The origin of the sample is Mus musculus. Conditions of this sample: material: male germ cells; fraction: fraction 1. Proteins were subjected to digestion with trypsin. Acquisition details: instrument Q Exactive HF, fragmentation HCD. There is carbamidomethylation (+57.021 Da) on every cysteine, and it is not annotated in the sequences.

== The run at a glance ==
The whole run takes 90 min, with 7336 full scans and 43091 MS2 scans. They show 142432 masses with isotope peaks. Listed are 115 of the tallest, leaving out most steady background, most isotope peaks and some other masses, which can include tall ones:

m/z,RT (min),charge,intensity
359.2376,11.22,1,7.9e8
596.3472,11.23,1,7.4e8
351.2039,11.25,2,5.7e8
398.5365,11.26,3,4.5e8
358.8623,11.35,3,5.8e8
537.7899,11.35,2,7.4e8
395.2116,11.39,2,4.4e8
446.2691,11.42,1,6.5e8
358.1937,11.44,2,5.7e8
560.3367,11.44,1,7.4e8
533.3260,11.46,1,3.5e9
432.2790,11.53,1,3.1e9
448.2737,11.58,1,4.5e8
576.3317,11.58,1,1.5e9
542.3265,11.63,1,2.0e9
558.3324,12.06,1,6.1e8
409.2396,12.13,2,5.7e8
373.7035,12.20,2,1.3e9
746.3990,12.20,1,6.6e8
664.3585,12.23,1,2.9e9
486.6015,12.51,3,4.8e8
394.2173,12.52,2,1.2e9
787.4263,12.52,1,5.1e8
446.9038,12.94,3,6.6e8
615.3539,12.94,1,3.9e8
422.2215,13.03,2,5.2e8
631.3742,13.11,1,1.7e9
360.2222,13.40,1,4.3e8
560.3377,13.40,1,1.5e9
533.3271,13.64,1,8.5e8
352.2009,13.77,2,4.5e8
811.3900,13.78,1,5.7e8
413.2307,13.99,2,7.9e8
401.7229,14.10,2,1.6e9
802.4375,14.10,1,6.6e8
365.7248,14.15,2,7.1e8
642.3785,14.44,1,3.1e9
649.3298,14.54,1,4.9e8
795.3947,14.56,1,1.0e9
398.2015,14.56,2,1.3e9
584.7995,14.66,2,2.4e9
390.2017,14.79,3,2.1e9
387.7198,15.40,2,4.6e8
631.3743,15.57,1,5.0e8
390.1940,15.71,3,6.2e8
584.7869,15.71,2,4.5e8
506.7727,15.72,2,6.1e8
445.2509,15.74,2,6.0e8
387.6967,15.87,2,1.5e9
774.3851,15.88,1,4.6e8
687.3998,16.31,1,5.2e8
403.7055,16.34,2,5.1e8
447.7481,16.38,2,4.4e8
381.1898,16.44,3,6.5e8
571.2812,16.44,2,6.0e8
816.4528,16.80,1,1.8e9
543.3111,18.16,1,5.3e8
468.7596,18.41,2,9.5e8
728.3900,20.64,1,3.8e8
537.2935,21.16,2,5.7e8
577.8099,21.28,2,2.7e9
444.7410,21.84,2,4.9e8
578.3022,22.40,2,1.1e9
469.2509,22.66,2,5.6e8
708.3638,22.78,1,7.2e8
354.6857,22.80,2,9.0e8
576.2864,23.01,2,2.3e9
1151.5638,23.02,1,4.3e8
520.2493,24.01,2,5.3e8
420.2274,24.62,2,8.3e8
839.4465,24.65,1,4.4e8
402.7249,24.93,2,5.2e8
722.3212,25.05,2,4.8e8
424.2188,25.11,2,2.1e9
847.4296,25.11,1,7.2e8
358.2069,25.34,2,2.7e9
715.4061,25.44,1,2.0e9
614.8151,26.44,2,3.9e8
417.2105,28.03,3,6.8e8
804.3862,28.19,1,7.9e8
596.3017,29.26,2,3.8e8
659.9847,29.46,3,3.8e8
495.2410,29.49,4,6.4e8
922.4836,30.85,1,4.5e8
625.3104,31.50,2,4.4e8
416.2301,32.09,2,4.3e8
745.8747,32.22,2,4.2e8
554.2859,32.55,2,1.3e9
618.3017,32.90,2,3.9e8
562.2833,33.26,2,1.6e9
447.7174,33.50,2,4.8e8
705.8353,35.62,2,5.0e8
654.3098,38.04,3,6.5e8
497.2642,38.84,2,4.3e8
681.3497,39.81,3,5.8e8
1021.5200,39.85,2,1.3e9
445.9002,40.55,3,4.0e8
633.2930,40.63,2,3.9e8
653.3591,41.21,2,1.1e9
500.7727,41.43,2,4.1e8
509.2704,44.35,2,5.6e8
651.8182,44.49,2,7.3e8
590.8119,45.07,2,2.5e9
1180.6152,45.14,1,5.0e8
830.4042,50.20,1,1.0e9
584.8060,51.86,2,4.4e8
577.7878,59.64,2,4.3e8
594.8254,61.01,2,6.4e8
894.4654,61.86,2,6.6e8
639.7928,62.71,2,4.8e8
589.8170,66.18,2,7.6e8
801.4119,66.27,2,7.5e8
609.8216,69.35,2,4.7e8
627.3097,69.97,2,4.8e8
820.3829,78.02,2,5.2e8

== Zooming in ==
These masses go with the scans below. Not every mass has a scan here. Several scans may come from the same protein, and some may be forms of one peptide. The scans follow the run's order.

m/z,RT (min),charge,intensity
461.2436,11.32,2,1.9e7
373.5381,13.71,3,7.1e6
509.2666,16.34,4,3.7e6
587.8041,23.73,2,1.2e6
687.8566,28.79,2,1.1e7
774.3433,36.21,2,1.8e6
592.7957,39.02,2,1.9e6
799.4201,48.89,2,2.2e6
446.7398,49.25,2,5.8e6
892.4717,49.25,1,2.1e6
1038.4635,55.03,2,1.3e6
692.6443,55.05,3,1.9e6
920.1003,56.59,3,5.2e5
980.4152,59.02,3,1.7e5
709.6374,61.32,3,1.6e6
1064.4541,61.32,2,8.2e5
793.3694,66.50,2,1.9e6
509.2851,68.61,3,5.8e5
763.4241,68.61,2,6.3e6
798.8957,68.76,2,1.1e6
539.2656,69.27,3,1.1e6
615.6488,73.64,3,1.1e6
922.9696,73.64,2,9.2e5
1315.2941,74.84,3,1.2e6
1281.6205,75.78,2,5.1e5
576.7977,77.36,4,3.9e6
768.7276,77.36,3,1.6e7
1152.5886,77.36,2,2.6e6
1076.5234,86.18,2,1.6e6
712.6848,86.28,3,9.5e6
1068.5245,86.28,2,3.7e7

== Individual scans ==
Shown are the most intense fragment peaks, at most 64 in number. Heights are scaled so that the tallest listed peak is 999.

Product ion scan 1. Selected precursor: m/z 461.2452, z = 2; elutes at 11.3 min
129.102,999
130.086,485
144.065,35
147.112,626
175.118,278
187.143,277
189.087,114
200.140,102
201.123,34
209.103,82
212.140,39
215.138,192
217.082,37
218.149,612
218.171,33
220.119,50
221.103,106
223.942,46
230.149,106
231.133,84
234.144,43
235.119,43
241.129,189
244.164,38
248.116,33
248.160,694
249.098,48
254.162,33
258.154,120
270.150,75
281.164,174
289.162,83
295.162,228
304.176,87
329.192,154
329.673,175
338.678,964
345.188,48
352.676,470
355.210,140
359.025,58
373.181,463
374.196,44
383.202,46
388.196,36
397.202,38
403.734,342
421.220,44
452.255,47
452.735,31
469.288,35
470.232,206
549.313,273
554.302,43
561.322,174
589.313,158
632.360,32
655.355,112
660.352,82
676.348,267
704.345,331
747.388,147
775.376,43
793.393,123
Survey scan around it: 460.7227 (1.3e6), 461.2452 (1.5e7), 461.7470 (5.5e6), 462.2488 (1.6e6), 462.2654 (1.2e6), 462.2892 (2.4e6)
Fragment annotation:
129.10 → y1-H2O
130.09 → y1-NH3
147.11 → y1
189.09 → a2
200.14 → y2-H2O
201.12 → y2-NH3
217.08 → b2
218.15 → y2
345.19 → a3
352.68 → b6(2+)
355.21 → y3
373.18 → b3
388.20 → b7(2+)
403.73 → y7(2+)
452.26 → y4
452.74 → p-NH3(2+)
470.23 → b4
549.31 → y5
676.35 → a6
704.35 → b6
747.39 → a7
775.38 → b7
First choice: DTRPPHAK - very strong, 99%

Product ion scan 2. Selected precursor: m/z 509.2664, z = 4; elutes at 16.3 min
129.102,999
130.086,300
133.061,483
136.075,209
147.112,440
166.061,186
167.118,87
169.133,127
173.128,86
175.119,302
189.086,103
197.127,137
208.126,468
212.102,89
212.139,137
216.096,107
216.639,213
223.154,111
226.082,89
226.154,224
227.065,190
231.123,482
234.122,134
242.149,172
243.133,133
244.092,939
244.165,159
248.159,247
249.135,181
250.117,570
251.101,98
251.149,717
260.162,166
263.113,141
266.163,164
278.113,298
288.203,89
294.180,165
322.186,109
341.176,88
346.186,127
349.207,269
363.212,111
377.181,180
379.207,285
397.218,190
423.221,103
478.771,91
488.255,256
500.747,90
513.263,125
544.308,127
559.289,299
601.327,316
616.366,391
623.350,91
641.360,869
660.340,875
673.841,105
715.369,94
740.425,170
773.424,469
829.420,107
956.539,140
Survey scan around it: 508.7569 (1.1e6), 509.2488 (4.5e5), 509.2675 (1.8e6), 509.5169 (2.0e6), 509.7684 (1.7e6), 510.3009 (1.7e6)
Fragment annotation:
129.10 → y1-H2O
130.09 → y1-NH3
147.11 → y1
248.16 → y2
249.14 → b2-NH3
260.16 → y5(2+)
266.16 → b2
346.19 → b3-NH3
349.21 → y3
363.21 → b3
379.21 → b7-H2O(2+)
478.77 → y9(2+)
616.37 → y6
673.84 → y13(2+)
956.54 → y9
First choice: KHPPVESSDTPKDPAVTTK - very strong, 99%

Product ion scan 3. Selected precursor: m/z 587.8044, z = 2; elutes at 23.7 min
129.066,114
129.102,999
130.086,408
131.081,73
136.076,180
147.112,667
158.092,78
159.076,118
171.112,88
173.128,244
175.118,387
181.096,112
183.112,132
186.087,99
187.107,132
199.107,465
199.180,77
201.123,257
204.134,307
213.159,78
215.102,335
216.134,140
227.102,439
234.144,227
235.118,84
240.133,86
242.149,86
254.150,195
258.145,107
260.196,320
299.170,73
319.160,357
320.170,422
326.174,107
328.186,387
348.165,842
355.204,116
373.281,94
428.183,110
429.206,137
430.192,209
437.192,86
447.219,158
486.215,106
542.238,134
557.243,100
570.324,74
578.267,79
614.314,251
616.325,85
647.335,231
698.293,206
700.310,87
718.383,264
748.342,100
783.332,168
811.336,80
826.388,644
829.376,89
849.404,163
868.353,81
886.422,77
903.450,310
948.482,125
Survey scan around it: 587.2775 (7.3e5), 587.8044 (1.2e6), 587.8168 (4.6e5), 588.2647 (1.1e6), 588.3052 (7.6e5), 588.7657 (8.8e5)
Fragment annotation:
129.10 → y1-H2O
130.09 → y1-NH3
131.08 → a2
147.11 → y1
159.08 → b2
187.11 → y2-NH3
204.13 → y2
240.13 → int. SLG-H2O
254.15 → b3-H2O
258.15 → int. SLG
299.17 → int. LGQ
319.16 → y3
429.21 → y4-H2O
430.19 → y4-NH3
447.22 → y4
647.34 → y6
886.42 → y9-NH3
903.45 → y9
First choice: ASLGQASIQN(deam)GK - very strong, 99%

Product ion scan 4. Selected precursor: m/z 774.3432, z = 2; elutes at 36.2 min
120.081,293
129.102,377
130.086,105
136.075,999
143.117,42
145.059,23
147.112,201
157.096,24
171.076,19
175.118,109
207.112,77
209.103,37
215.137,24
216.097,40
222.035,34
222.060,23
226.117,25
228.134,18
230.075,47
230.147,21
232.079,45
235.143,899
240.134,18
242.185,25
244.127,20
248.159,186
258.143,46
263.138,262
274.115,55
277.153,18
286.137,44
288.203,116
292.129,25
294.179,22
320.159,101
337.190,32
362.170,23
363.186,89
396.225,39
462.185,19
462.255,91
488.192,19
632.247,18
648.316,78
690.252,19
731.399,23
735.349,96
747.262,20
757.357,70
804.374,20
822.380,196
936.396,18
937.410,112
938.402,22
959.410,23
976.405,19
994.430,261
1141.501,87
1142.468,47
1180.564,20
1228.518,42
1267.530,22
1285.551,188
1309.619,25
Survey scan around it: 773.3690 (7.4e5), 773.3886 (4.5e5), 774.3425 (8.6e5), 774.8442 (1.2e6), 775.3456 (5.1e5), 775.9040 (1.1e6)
Fragment annotation:
120.08 → imm. F
129.10 → y1-H2O
130.09 → y1-NH3
136.08 → imm. Y
145.06 → int. GS
147.11 → y1
157.10 → int. VG
226.12 → int. VGS-H2O
230.15 → y2-H2O
235.14 → a2
244.13 → int. VGS
248.16 → y2
263.14 → b2
286.14 → int. GEV
292.13 → int. GSF
320.16 → b3
363.19 → y3
462.26 → y4
648.32 → y6
735.35 → y7
804.37 → y8-H2O
822.38 → y8
937.41 → y9
994.43 → y10
1141.50 → y11
1228.52 → y12
1267.53 → y13-H2O
1285.55 → y13
First choice: YVGSFGN(deam)SSGEVDTK - very strong, 99%

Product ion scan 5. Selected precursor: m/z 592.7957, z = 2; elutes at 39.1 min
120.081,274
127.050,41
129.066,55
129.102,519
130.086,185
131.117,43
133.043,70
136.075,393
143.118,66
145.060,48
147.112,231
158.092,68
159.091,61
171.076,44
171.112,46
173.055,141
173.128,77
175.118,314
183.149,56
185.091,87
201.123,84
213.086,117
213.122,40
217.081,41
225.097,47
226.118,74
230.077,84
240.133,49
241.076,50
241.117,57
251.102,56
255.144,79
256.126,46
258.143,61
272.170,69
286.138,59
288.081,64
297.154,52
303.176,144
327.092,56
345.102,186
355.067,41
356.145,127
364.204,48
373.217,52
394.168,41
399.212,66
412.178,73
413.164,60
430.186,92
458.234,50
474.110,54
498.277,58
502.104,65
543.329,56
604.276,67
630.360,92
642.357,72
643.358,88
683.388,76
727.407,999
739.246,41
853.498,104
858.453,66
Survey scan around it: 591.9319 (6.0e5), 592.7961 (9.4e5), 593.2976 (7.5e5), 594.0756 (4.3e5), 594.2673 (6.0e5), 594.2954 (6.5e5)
Fragment annotation:
145.06 → a2
158.09 → y1-NH3
173.06 → b2
175.12 → y1
230.08 → int. GDG
240.13 → int. SAV-H2O
255.14 → y2-NH3
256.13 → int. PSA
258.14 → int. SAV
272.17 → y2
286.14 → int. DGL
288.08 → b3
327.09 → b4-H2O
345.10 → b4
364.20 → y7(2+)
373.22 → y3
543.33 → y5
630.36 → y6
727.41 → y7
First choice: N(deam)GDGLPSAVTPR - very strong, 98%

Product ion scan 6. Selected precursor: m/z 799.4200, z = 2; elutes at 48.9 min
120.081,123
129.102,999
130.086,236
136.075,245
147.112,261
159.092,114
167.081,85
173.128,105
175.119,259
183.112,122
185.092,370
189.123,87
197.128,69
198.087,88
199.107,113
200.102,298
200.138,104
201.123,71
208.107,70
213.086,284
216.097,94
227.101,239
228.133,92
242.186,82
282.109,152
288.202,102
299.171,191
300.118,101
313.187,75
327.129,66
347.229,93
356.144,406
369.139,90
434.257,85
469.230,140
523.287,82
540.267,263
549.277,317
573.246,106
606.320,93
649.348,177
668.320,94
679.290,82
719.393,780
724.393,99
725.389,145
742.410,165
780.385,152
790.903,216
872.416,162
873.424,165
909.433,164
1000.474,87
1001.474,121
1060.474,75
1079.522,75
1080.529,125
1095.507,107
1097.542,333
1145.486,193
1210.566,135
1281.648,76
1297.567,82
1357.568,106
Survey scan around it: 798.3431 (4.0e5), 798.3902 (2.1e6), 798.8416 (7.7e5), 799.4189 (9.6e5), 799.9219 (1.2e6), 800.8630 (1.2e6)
Fragment annotation: no assignments
First choice: no peptide assigned

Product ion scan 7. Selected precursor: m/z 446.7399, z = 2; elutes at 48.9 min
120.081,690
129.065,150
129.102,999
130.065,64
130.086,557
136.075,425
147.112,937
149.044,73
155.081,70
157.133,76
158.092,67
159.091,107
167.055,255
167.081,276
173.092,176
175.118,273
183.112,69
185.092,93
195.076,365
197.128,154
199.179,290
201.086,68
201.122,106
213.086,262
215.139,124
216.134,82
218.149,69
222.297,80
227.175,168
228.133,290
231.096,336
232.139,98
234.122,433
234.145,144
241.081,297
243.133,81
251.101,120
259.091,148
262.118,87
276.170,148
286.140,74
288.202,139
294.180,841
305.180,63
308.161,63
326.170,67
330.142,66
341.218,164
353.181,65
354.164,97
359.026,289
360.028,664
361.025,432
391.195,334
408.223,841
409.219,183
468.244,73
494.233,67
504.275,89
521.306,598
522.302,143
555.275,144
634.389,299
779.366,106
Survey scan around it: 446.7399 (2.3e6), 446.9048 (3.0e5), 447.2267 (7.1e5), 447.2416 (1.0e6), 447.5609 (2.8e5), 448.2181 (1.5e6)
Fragment annotation:
120.08 → imm. F
129.10 → y1-H2O
130.09 → y1-NH3
147.11 → y1
231.10 → a2
241.08 → b2-H2O
259.09 → b2
276.17 → y2-H2O
294.18 → y2
341.22 → int. LIN
354.16 → b3-H2O
391.20 → y3-NH3
408.22 → y3
504.28 → y4-NH3
521.31 → y4
634.39 → y5
First choice: EELINFK - strong, 90%

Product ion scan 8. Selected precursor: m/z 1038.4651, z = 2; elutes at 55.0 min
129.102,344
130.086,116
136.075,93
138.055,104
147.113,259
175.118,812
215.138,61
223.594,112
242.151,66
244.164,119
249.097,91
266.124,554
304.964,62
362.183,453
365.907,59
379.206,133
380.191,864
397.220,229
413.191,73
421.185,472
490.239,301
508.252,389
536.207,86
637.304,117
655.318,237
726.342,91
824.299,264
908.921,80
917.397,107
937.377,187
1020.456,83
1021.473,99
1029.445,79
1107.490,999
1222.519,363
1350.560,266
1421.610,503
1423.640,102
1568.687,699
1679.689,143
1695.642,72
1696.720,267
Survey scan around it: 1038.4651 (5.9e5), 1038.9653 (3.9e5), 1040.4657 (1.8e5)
Fragment annotation:
175.12 → y1
215.14 → a2
266.12 → int. HQ
362.18 → b3-H2O
379.21 → int. LHQ
380.19 → b3
413.19 → int. HQF
421.19 → y3
490.24 → b4-H2O
508.25 → b4
536.21 → y4
637.30 → b5-H2O
655.32 → b5
824.30 → y6
917.40 → y15(2+)
937.38 → y7
1029.45 → p-H2O(2+)
1107.49 → y9
1222.52 → y10
1350.56 → y11
1421.61 → y12
1568.69 → y13
1679.69 → y14-NH3
1696.72 → y14
First choice: ELHQFAQDGLICQDMDR - very strong, 99%

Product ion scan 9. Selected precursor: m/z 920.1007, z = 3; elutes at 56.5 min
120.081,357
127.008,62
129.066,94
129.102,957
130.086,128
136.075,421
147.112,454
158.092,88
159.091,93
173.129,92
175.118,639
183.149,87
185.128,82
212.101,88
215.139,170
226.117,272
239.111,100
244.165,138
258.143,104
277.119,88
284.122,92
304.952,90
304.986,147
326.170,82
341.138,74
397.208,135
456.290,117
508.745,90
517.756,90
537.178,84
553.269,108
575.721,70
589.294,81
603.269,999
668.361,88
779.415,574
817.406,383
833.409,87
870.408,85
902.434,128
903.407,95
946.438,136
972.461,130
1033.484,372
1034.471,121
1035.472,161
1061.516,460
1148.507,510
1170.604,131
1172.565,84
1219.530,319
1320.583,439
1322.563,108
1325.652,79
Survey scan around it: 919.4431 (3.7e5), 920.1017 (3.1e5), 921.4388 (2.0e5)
Fragment annotation:
158.09 → y1-NH3
175.12 → y1
226.12 → b4-NH3(2+)
284.12 → int. PDA
517.76 → b10-NH3(2+)
553.27 → b11-NH3(2+)
603.27 → y5
817.41 → y7
946.44 → y8
1033.48 → y9
1034.47 → b10-NH3
1035.47 → b10-NH3+i
1148.51 → y10
1219.53 → y11
1320.58 → y12
First choice: QNKPQPDAATAMAITADSETLPESDR with an M+1 precursor - strong, 85%

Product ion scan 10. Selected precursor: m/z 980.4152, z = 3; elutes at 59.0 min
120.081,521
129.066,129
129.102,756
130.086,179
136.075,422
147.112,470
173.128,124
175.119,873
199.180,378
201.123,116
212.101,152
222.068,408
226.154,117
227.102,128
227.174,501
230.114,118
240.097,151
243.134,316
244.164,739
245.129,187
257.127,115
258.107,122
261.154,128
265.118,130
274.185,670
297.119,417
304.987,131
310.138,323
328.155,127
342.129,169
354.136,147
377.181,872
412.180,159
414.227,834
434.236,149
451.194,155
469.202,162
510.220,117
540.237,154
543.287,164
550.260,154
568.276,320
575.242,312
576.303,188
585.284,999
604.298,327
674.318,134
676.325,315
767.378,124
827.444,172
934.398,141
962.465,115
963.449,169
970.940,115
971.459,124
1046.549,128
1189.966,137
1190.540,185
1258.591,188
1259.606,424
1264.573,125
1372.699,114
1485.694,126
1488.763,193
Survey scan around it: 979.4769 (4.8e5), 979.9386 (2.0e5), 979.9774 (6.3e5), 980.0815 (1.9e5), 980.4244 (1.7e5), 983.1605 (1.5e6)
Fragment annotation: no assignments
First choice: unidentified

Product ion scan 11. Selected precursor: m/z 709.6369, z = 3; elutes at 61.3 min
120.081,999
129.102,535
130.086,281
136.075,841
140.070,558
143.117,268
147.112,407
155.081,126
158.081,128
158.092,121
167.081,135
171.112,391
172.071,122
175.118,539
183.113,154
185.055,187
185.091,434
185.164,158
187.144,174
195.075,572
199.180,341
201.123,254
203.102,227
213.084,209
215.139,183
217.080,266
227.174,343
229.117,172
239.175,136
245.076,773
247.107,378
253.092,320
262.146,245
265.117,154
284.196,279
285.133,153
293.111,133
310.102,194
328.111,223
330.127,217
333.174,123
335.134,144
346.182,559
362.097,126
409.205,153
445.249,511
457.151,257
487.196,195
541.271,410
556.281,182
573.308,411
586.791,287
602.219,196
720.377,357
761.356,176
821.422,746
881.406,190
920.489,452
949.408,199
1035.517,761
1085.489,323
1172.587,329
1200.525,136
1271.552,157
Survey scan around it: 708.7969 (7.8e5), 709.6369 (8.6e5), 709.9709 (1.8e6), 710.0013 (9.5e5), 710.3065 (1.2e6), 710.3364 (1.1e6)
Fragment annotation:
120.08 → imm. F
158.09 → y1-NH3
175.12 → y1
203.10 → a2
213.08 → b2-H2O
328.11 → b3-H2O
346.18 → y3
445.25 → y4
457.15 → b4-H2O
556.28 → y5-NH3
573.31 → y5
586.79 → y10(2+)
720.38 → y6
761.36 → y13(2+)
821.42 → y7
920.49 → y8
1035.52 → y9
First choice: ETDEMDSFHDVTFQVGNR - very strong, 99%

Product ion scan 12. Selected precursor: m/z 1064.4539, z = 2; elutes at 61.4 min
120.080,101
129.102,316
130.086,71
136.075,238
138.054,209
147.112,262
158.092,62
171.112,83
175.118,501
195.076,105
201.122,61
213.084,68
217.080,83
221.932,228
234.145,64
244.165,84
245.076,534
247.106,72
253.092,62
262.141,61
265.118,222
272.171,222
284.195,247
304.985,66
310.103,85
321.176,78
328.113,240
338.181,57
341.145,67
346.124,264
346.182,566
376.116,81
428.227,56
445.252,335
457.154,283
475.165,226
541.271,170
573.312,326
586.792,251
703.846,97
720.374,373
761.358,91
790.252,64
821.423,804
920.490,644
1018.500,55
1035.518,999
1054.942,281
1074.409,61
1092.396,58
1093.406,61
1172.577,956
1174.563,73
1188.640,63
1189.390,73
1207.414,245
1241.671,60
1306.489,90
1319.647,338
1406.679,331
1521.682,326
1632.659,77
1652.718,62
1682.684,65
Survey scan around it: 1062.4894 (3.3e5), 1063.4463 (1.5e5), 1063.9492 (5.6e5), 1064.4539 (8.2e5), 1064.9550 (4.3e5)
Fragment annotation:
120.08 → imm. F
158.09 → y1-NH3
175.12 → y1
201.12 → int. VT
213.08 → b2-H2O
217.08 → int. TD
245.08 → int. DE
253.09 → int. HD
328.11 → b3-H2O
346.12 → b3
346.18 → y3
376.12 → int. DEM
428.23 → y4-NH3
445.25 → y4
457.15 → b4-H2O
475.17 → b4
573.31 → y5
586.79 → y10(2+)
703.85 → y12(2+)
720.37 → y6
761.36 → y13(2+)
790.25 → b7-H2O
821.42 → y7
920.49 → y8
1018.50 → y9-NH3
1035.52 → y9
1054.94 → p-H2O(2+)
1092.40 → b9
1093.41 → b9+i
1172.58 → y10
1189.39 → b10-H2O
1207.41 → b10
1306.49 → b11
1319.65 → y11
1406.68 → y12
1521.68 → y13
1652.72 → y14
1682.68 → b14
First choice: ETDEMDSFHDVTFQVGNR with an M+1 precursor - very strong, 99%

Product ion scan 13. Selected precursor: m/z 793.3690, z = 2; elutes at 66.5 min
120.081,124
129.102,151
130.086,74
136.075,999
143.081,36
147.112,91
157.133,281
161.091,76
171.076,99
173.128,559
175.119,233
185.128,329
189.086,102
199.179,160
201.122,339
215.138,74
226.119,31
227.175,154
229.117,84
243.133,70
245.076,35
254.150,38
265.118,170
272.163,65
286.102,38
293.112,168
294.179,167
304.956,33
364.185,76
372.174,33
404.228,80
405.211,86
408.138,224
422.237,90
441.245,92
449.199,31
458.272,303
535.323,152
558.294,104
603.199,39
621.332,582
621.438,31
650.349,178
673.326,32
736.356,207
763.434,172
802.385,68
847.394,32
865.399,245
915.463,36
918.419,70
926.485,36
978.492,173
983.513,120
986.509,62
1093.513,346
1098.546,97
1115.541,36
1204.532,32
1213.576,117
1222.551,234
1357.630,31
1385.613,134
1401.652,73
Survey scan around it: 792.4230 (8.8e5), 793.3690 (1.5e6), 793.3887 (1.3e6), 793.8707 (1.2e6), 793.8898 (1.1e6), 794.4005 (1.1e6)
Fragment annotation:
136.08 → imm. Y
173.13 → a2
175.12 → y1
201.12 → b2
215.14 → int. LE-CO
229.12 → int. DL
243.13 → int. LE
245.08 → int. ED
265.12 → int. YE-CO
293.11 → int. YE
364.19 → b3
408.14 → int. YED
441.25 → y4-NH3
458.27 → y4
621.33 → y5
736.36 → y6
847.39 → y7-H2O
865.40 → y7
978.49 → y8
1093.51 → y9
1204.53 → y10-H2O
1222.55 → y10
1385.61 → y11
First choice: SLYEDLEDYPSVR - very strong, 99%
Probably co-isolated: LASTDDGYIDLQFK (2+), giving y1 147.11, b2 185.13, y2 294.18, y3 422.24, y4 535.32, y5 650.35, y6 763.43, y8 983.51, y9 1098.55, y12 1401.65

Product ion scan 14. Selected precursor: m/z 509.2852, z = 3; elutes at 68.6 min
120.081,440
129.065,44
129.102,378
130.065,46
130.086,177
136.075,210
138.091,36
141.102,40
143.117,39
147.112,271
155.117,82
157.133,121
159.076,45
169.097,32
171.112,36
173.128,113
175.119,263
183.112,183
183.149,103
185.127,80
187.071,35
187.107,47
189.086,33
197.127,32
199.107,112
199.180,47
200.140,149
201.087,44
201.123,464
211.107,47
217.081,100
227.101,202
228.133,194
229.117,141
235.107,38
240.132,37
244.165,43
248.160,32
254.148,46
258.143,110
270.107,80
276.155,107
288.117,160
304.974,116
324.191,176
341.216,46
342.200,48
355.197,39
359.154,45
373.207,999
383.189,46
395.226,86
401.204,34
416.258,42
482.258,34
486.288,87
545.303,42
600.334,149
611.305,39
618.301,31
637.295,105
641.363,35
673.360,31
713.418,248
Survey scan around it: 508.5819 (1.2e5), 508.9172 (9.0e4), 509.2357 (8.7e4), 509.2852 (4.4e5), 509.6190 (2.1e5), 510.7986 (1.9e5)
Fragment annotation:
129.10 → y1-H2O
130.09 → y1-NH3
147.11 → y1
157.13 → int. LA-CO
159.08 → int. AS
185.13 → int. LA
187.11 → y3(2+)
189.09 → int. SE-CO
199.11 → int. PE-CO
200.14 → int. LN-CO
201.09 → int. EA
201.12 → a2
211.11 → b2-H2O
217.08 → int. SE
227.10 → int. PE
228.13 → int. LN
229.12 → b2
258.14 → y2-H2O
270.11 → int. ASE-H2O
276.16 → y2
288.12 → int. ASE
324.19 → b3-H2O
341.22 → int. ILN
342.20 → b3
355.20 → y3-H2O
359.15 → int. ASEA
373.21 → y3
395.23 → b4-H2O
401.20 → int. LASE
482.26 → b5-H2O
486.29 → y4
600.33 → y5
611.31 → b6-H2O
713.42 → y6
First choice: EVLASEAILNIPEK - very strong, 99%

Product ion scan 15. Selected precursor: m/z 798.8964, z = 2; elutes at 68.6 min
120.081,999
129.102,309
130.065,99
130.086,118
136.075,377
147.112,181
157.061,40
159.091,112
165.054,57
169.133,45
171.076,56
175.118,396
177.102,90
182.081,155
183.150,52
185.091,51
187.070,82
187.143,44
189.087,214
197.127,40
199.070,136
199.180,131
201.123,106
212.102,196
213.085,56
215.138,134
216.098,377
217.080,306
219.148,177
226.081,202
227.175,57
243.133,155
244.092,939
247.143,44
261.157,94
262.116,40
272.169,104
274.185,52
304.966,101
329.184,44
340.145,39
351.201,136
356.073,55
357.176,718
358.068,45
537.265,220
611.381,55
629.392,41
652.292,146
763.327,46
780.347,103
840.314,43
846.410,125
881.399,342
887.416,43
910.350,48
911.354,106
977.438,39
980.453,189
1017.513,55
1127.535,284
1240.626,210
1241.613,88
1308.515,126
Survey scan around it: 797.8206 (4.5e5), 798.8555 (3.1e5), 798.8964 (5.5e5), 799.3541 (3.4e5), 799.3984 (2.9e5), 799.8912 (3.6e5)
Fragment annotation:
120.08 → imm. F
129.10 → y1-H2O
130.09 → y1-NH3
147.11 → y1
187.07 → int. GE
199.18 → int. IL-CO
201.12 → int. VT
215.14 → int. EI-CO
216.10 → a2
219.15 → int. FV-CO
226.08 → b2-H2O
227.18 → int. IL
243.13 → int. EI
244.09 → b2
247.14 → int. FV
261.16 → int. LF
329.18 → a3
340.15 → b3-NH3
351.20 → y3
357.18 → b3
537.27 → y5
652.29 → y6
763.33 → y7-NH3
780.35 → y7
881.40 → y8
1127.54 → y10
1240.63 → y11
First choice: NEILFVTQDGEGFK - very strong, 99%

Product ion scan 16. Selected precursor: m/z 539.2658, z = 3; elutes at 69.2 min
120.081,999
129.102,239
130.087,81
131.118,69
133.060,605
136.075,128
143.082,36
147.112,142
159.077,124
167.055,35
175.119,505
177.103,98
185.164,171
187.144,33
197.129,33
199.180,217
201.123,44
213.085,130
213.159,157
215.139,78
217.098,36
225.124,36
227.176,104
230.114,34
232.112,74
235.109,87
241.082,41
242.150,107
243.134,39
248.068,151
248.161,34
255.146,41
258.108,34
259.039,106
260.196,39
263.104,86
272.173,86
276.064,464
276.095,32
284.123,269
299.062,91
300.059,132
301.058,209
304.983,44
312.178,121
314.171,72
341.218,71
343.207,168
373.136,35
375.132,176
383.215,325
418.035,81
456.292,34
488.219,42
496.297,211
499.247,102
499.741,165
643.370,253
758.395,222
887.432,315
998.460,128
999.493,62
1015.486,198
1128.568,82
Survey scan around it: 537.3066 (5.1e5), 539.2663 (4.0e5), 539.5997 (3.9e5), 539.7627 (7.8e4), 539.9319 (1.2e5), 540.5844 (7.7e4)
Fragment annotation:
120.08 → imm. F
175.12 → y1
185.16 → int. VL-CO
199.18 → int. LL-CO
213.16 → int. VL
227.18 → int. LL
230.11 → int. QE-CO
235.11 → int. DF-CO
242.15 → int. LQ
248.07 → a2
258.11 → int. QE
263.10 → int. DF
276.06 → b2
312.18 → y2
373.14 → int. QED
375.13 → b3
383.22 → y3
488.22 → b4
496.30 → y4
499.25 → y8-H2O(2+)
499.74 → y8-NH3(2+)
643.37 → y5
758.40 → y6
887.43 → y7
998.46 → y8-NH3
1015.49 → y8
1128.57 → y9
First choice: DCVLLQEDFLAHR - very strong, 99%

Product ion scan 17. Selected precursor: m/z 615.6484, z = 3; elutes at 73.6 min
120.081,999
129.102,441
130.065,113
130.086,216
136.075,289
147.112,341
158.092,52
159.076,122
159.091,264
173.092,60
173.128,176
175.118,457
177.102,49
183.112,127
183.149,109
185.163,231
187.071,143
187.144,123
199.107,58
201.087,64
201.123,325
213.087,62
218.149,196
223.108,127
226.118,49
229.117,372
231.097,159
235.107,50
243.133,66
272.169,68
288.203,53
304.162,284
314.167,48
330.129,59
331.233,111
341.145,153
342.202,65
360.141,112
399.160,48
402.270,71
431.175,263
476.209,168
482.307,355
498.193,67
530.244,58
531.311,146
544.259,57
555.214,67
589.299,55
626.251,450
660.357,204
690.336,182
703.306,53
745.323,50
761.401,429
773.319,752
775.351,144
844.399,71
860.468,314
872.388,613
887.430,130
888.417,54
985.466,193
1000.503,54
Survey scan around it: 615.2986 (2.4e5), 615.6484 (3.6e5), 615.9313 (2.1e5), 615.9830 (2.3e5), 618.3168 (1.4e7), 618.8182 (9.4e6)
Fragment annotation:
120.08 → imm. F
129.10 → y1-H2O
130.09 → y1-NH3
147.11 → y1
173.09 → int. EA-CO
201.09 → int. EA
201.12 → y2-NH3
213.09 → int. TE-H2O
218.15 → y2
231.10 → int. TE
330.13 → int. EEA
331.23 → y3
360.14 → int. TEE
402.27 → y4
431.18 → int. TEEA
498.19 → b5
531.31 → y5
555.21 → b6
626.25 → b7
660.36 → y6
745.32 → a8
761.40 → y7
773.32 → b8
860.47 → y8
872.39 → b9
985.47 → b10
First choice: N(deam)SSHAGAFVIVTEEAIAK - strong, 95%

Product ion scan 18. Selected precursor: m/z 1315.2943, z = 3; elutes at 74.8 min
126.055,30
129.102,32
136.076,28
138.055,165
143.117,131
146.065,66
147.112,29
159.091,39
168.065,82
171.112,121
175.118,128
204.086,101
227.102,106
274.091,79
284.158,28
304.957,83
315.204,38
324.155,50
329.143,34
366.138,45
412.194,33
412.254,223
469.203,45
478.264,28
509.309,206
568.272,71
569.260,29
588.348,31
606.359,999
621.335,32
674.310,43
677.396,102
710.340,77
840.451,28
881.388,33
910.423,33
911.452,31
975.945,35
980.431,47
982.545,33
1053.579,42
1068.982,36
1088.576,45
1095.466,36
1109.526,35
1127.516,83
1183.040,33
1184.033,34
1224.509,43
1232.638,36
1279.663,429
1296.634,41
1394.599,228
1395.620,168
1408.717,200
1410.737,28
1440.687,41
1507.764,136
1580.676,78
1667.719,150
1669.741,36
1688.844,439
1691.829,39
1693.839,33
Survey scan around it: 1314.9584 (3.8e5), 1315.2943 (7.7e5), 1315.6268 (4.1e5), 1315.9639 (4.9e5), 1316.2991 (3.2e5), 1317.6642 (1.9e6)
Fragment annotation:
129.10 → y1-H2O
136.08 → imm. Y
143.12 → a2
147.11 → y1
159.09 → imm. W
171.11 → b2
227.10 → int. EP
315.20 → y3
324.16 → int. EPP
412.25 → y4
509.31 → y5
606.36 → y6
677.40 → y7
840.45 → y8
881.39 → b8
982.55 → y10
1053.58 → y11
1279.66 → y13
1408.72 → y14
1507.76 → y15
1693.84 → y16
First choice: GLEPPEEEKNPYKEVYTDMWVEPEAAAYAPPPPAK with an M+1 precursor - strong, 85%

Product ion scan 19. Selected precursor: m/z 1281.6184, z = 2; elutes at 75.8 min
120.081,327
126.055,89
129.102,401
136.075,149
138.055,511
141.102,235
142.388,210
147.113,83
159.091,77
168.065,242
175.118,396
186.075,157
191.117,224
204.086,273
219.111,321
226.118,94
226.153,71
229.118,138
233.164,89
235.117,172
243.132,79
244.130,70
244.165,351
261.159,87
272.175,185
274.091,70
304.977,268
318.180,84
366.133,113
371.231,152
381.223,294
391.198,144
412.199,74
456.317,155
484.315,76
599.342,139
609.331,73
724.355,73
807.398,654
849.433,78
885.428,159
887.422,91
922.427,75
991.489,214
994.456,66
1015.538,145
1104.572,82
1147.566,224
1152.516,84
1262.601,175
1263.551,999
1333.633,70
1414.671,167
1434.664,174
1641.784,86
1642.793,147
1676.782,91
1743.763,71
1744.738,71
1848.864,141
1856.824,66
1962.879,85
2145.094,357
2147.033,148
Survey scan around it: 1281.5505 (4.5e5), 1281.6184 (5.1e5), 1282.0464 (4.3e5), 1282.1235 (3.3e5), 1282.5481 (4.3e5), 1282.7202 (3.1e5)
Fragment annotation:
120.08 → imm. F
129.10 → y1-H2O
136.08 → imm. Y
147.11 → y1
226.15 → y2-H2O
244.17 → y2
371.23 → b3
381.22 → y3
456.32 → a4
484.32 → b4
599.34 → b5
609.33 → y5
724.36 → y6
885.43 → b8
887.42 → y7
1147.57 → y9
1262.60 → y10
1333.63 → y11
1414.67 → b13
1434.66 → y12
1848.86 → y16
1962.88 → y17
First choice: KIEIDNGDELTADFLYDEVHPK with an M+1 precursor - very strong, 99%

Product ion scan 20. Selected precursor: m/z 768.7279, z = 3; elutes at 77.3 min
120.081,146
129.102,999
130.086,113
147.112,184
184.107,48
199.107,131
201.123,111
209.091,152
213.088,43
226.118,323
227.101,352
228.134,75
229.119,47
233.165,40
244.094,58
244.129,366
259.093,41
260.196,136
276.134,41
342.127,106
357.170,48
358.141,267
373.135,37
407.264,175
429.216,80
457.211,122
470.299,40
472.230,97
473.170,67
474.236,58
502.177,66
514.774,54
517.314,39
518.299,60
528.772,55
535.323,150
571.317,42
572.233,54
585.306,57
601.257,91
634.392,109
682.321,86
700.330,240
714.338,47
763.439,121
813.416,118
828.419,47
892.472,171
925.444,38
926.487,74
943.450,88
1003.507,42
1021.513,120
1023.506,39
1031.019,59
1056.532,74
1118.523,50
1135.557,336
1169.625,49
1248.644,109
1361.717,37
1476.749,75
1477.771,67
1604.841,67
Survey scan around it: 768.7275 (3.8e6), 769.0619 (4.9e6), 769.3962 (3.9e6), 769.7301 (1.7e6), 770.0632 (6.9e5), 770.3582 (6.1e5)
Fragment annotation:
120.08 → imm. F
129.10 → y1-H2O
130.09 → y1-NH3
147.11 → y1
201.12 → int. DI-CO
213.09 → int. DP
226.12 → b2-H2O
227.10 → b2-NH3
228.13 → int. IN
229.12 → int. DI
244.09 → int. NE
244.13 → b2
259.09 → int. EE
260.20 → y2
276.13 → int. QF
342.13 → int. DPE
358.14 → int. PEM
373.14 → int. NEE
407.26 → y3
457.21 → int. PEMV
472.23 → b8(2+)
473.17 → int. DPEM
474.24 → int. MVKD
502.18 → int. NEEE
517.31 → y4-H2O
518.30 → y4-NH3
528.77 → b9(2+)
535.32 → y4
585.31 → b10(2+)
601.26 → b5
634.39 → y5
682.32 → b6-H2O
700.33 → b6
763.44 → y6
828.42 → b7
892.47 → y7
925.44 → b8-H2O
943.45 → b8
1003.51 → y8-H2O
1021.51 → y8
1031.02 → y17(2+)
1056.53 → b9
1118.52 → y9-NH3
1135.56 → y9
1169.63 → b10
1248.64 → y10
1361.72 → y11
1476.75 → y12
1604.84 → y13
First choice: KDPEMVKDIINEEEVQFLK - very strong, 99%

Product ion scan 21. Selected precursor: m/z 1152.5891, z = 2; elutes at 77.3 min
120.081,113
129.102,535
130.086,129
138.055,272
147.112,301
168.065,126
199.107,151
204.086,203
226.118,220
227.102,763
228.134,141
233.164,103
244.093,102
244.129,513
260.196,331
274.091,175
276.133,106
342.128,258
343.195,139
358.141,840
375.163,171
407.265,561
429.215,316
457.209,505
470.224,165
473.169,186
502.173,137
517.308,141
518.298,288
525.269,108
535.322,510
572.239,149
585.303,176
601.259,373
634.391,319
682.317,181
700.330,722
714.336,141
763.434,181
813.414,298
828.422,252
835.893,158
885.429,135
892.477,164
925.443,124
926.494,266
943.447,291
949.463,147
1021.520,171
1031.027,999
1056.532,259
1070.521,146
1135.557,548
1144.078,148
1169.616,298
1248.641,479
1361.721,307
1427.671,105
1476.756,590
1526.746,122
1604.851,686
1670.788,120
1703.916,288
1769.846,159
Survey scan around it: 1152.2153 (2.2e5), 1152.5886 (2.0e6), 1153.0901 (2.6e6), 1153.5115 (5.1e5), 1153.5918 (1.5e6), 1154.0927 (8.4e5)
The same neutral mass as scan 20, at another charge and at about the same time. Recurring here: scan 20's y7, y8, y9, y10, y11, y12, y13 and y17(2+).
Fragment annotation:
120.08 → imm. F
129.10 → y1-H2O
130.09 → y1-NH3
147.11 → y1
226.12 → b2-H2O
227.10 → b2-NH3
228.13 → int. IN
244.09 → int. NE
244.13 → b2
260.20 → y2
276.13 → int. QF
342.13 → int. DPE
343.20 → int. VKD
358.14 → int. PEM
407.27 → y3
457.21 → int. PEMV
470.22 → b4
473.17 → int. DPEM
502.17 → int. NEEE
517.31 → y4-H2O
518.30 → y4-NH3
535.32 → y4
585.30 → int. PEMVK
601.26 → b5
634.39 → y5
682.32 → b6-H2O
700.33 → b6
763.43 → y6
828.42 → b7
835.89 → b14(2+)
885.43 → b15(2+)
892.48 → y7
925.44 → b8-H2O
943.45 → b8
949.46 → b16(2+)
1021.52 → y8
1031.03 → y17(2+)
1056.53 → b9
1070.52 → b18-H2O(2+)
1135.56 → y9
1144.08 → p-NH3(2+)
1169.62 → b10
1248.64 → y10
1361.72 → y11
1476.76 → y12
1604.85 → y13
1670.79 → b14
1703.92 → y14
1769.85 → b15
First choice: KDPEMVKDIINEEEVQFLK - very strong, 99%

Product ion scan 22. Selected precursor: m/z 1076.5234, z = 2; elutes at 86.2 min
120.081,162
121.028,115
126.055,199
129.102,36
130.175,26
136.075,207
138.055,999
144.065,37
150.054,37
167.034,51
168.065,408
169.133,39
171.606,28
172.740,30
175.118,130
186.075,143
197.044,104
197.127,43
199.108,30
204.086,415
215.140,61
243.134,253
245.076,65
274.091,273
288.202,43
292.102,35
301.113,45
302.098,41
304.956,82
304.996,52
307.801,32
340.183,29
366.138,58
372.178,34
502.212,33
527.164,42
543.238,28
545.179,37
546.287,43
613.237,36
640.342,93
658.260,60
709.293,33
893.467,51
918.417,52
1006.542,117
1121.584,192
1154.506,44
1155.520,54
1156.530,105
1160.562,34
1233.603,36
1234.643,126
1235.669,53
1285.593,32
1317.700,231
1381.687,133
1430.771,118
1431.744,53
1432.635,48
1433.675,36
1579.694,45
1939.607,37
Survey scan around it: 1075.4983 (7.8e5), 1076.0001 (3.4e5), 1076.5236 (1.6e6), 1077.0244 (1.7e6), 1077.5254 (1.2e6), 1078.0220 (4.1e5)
Fragment annotation:
136.08 → imm. Y
175.12 → y1
288.20 → y2
301.11 → b4
527.16 → b6-H2O
545.18 → b6
546.29 → y4
658.26 → b7
893.47 → y7
1006.54 → y8
1121.58 → y9
1234.64 → y10
1317.70 → y11-CH4SO
1381.69 → y11
1430.77 → y12-CH4SO
First choice: GAGDEDLIM(ox)LDIYAIEELR - very strong, 99%

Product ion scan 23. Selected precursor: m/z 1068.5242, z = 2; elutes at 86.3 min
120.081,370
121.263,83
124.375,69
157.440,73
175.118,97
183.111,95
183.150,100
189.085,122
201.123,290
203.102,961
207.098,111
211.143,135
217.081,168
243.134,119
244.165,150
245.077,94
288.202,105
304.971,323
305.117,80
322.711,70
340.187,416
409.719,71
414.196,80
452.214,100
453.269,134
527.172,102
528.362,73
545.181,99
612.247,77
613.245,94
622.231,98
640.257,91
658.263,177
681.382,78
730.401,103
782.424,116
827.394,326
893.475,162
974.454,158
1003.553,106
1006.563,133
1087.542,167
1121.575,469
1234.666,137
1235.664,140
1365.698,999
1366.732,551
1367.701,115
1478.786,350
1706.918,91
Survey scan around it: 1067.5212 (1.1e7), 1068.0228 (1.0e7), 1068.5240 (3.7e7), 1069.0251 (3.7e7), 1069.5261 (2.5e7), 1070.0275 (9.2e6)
Relative to scan 22, this peptide measures about 16.00 Da lighter. Recurring here: scan 22's b6, b7, y1, y2, y7, y8, y9 and y10. Moved by the same mass: that scan's y11 to 1365.70.
Fragment annotation:
175.12 → y1
288.20 → y2
527.17 → b6-H2O
545.18 → b6
640.26 → b7-H2O
658.26 → b7
730.40 → y6
893.48 → y7
1006.56 → y8
1121.58 → y9
1234.67 → y10
1235.66 → y10+i
1365.70 → y11
1478.79 → y12
1706.92 → y14
First choice: GAGDEDLIMLDIYAIEELR - very strong, 99%

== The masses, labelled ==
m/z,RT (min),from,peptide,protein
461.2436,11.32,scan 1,DTRPPHAK,Cwf19l1
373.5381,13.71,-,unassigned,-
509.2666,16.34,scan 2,KHPPVESSDTPKDPAVTTK,Dnmt3a
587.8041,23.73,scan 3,ASLGQASIQN(deam)GK,Mark2
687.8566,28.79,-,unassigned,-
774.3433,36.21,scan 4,YVGSFGN(deam)SSGEVDTK,Cwf19l1
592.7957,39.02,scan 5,N(deam)GDGLPSAVTPR,Nup188
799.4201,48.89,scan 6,unassigned,-
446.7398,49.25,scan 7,EELINFK,Snx5
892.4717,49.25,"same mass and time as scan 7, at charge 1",EELINFK,Snx5
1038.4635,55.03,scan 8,ELHQFAQDGLICQDMDR,Nup188
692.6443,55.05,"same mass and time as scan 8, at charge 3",ELHQFAQDGLICQDMDR,Nup188
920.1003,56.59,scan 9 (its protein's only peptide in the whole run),QNKPQPDAATAMAITADSETLPESDR with an M+1 precursor,Ercc4 (rests on one peptide)
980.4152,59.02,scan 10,unassigned,-
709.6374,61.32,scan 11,ETDEMDSFHDVTFQVGNR,Ibtk
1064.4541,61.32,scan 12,ETDEMDSFHDVTFQVGNR with an M+1 precursor,Ibtk
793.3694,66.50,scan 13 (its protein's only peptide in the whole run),SLYEDLEDYPSVR,Vhl (rests on one peptide)
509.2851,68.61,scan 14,EVLASEAILNIPEK,Cwf19l1
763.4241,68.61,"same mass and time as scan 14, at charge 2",EVLASEAILNIPEK,Cwf19l1
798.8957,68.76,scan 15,NEILFVTQDGEGFK,Ibtk
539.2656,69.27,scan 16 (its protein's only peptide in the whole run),DCVLLQEDFLAHR,Kiaa2013 (rests on one peptide)
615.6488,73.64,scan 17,N(deam)SSHAGAFVIVTEEAIAK,Aars1
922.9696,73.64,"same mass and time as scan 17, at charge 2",N(deam)SSHAGAFVIVTEEAIAK,Aars1
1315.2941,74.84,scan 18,GLEPPEEEKNPYKEVYTDMWVEPEAAAYAPPPPAK with an M+1 precursor,Dnmt3a
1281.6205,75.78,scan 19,KIEIDNGDELTADFLYDEVHPK with an M+1 precursor,Twf1
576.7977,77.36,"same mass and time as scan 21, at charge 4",KDPEMVKDIINEEEVQFLK,Aars1
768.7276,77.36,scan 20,KDPEMVKDIINEEEVQFLK,Aars1
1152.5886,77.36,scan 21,KDPEMVKDIINEEEVQFLK,Aars1
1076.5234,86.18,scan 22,GAGDEDLIM(ox)LDIYAIEELR,Aars1
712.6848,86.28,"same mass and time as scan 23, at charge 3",GAGDEDLIMLDIYAIEELR,Aars1
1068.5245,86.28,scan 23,GAGDEDLIMLDIYAIEELR,Aars1

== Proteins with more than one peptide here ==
- Scans 1, 4 and 14: 3 peptides of CWF19-like protein 1 (Cwf19l1, Q8CI33). These scans cover residues 160-174, 308-315 and 491-504 of its 537 residues.
- Scans 2 and 18: 2 peptides of DNA (cytosine-5)-methyltransferase 3A (Dnmt3a, O88508). These scans cover residues 53-71 and 417-451 of its 908 residues.
- Scans 5 and 8: 2 peptides of Nucleoporin NUP188 (Nup188, Q6ZQH8). These scans cover residues 292-308 and 1506-1517 of its 1759 residues.
- Scans 11, 12 and 15: 2 peptides of Inhibitor of Bruton tyrosine kinase (Ibtk, Q6ZPR6). These scans cover residues 448-461 and 557-574 of its 1352 residues.
- Scans 17, 20, 21, 22 and 23: 3 peptides of Alanine--tRNA ligase, cytoplasmic (Aars1, Q8BGQ7). These scans cover residues 366-384, 456-474 and 730-747 of its 968 residues.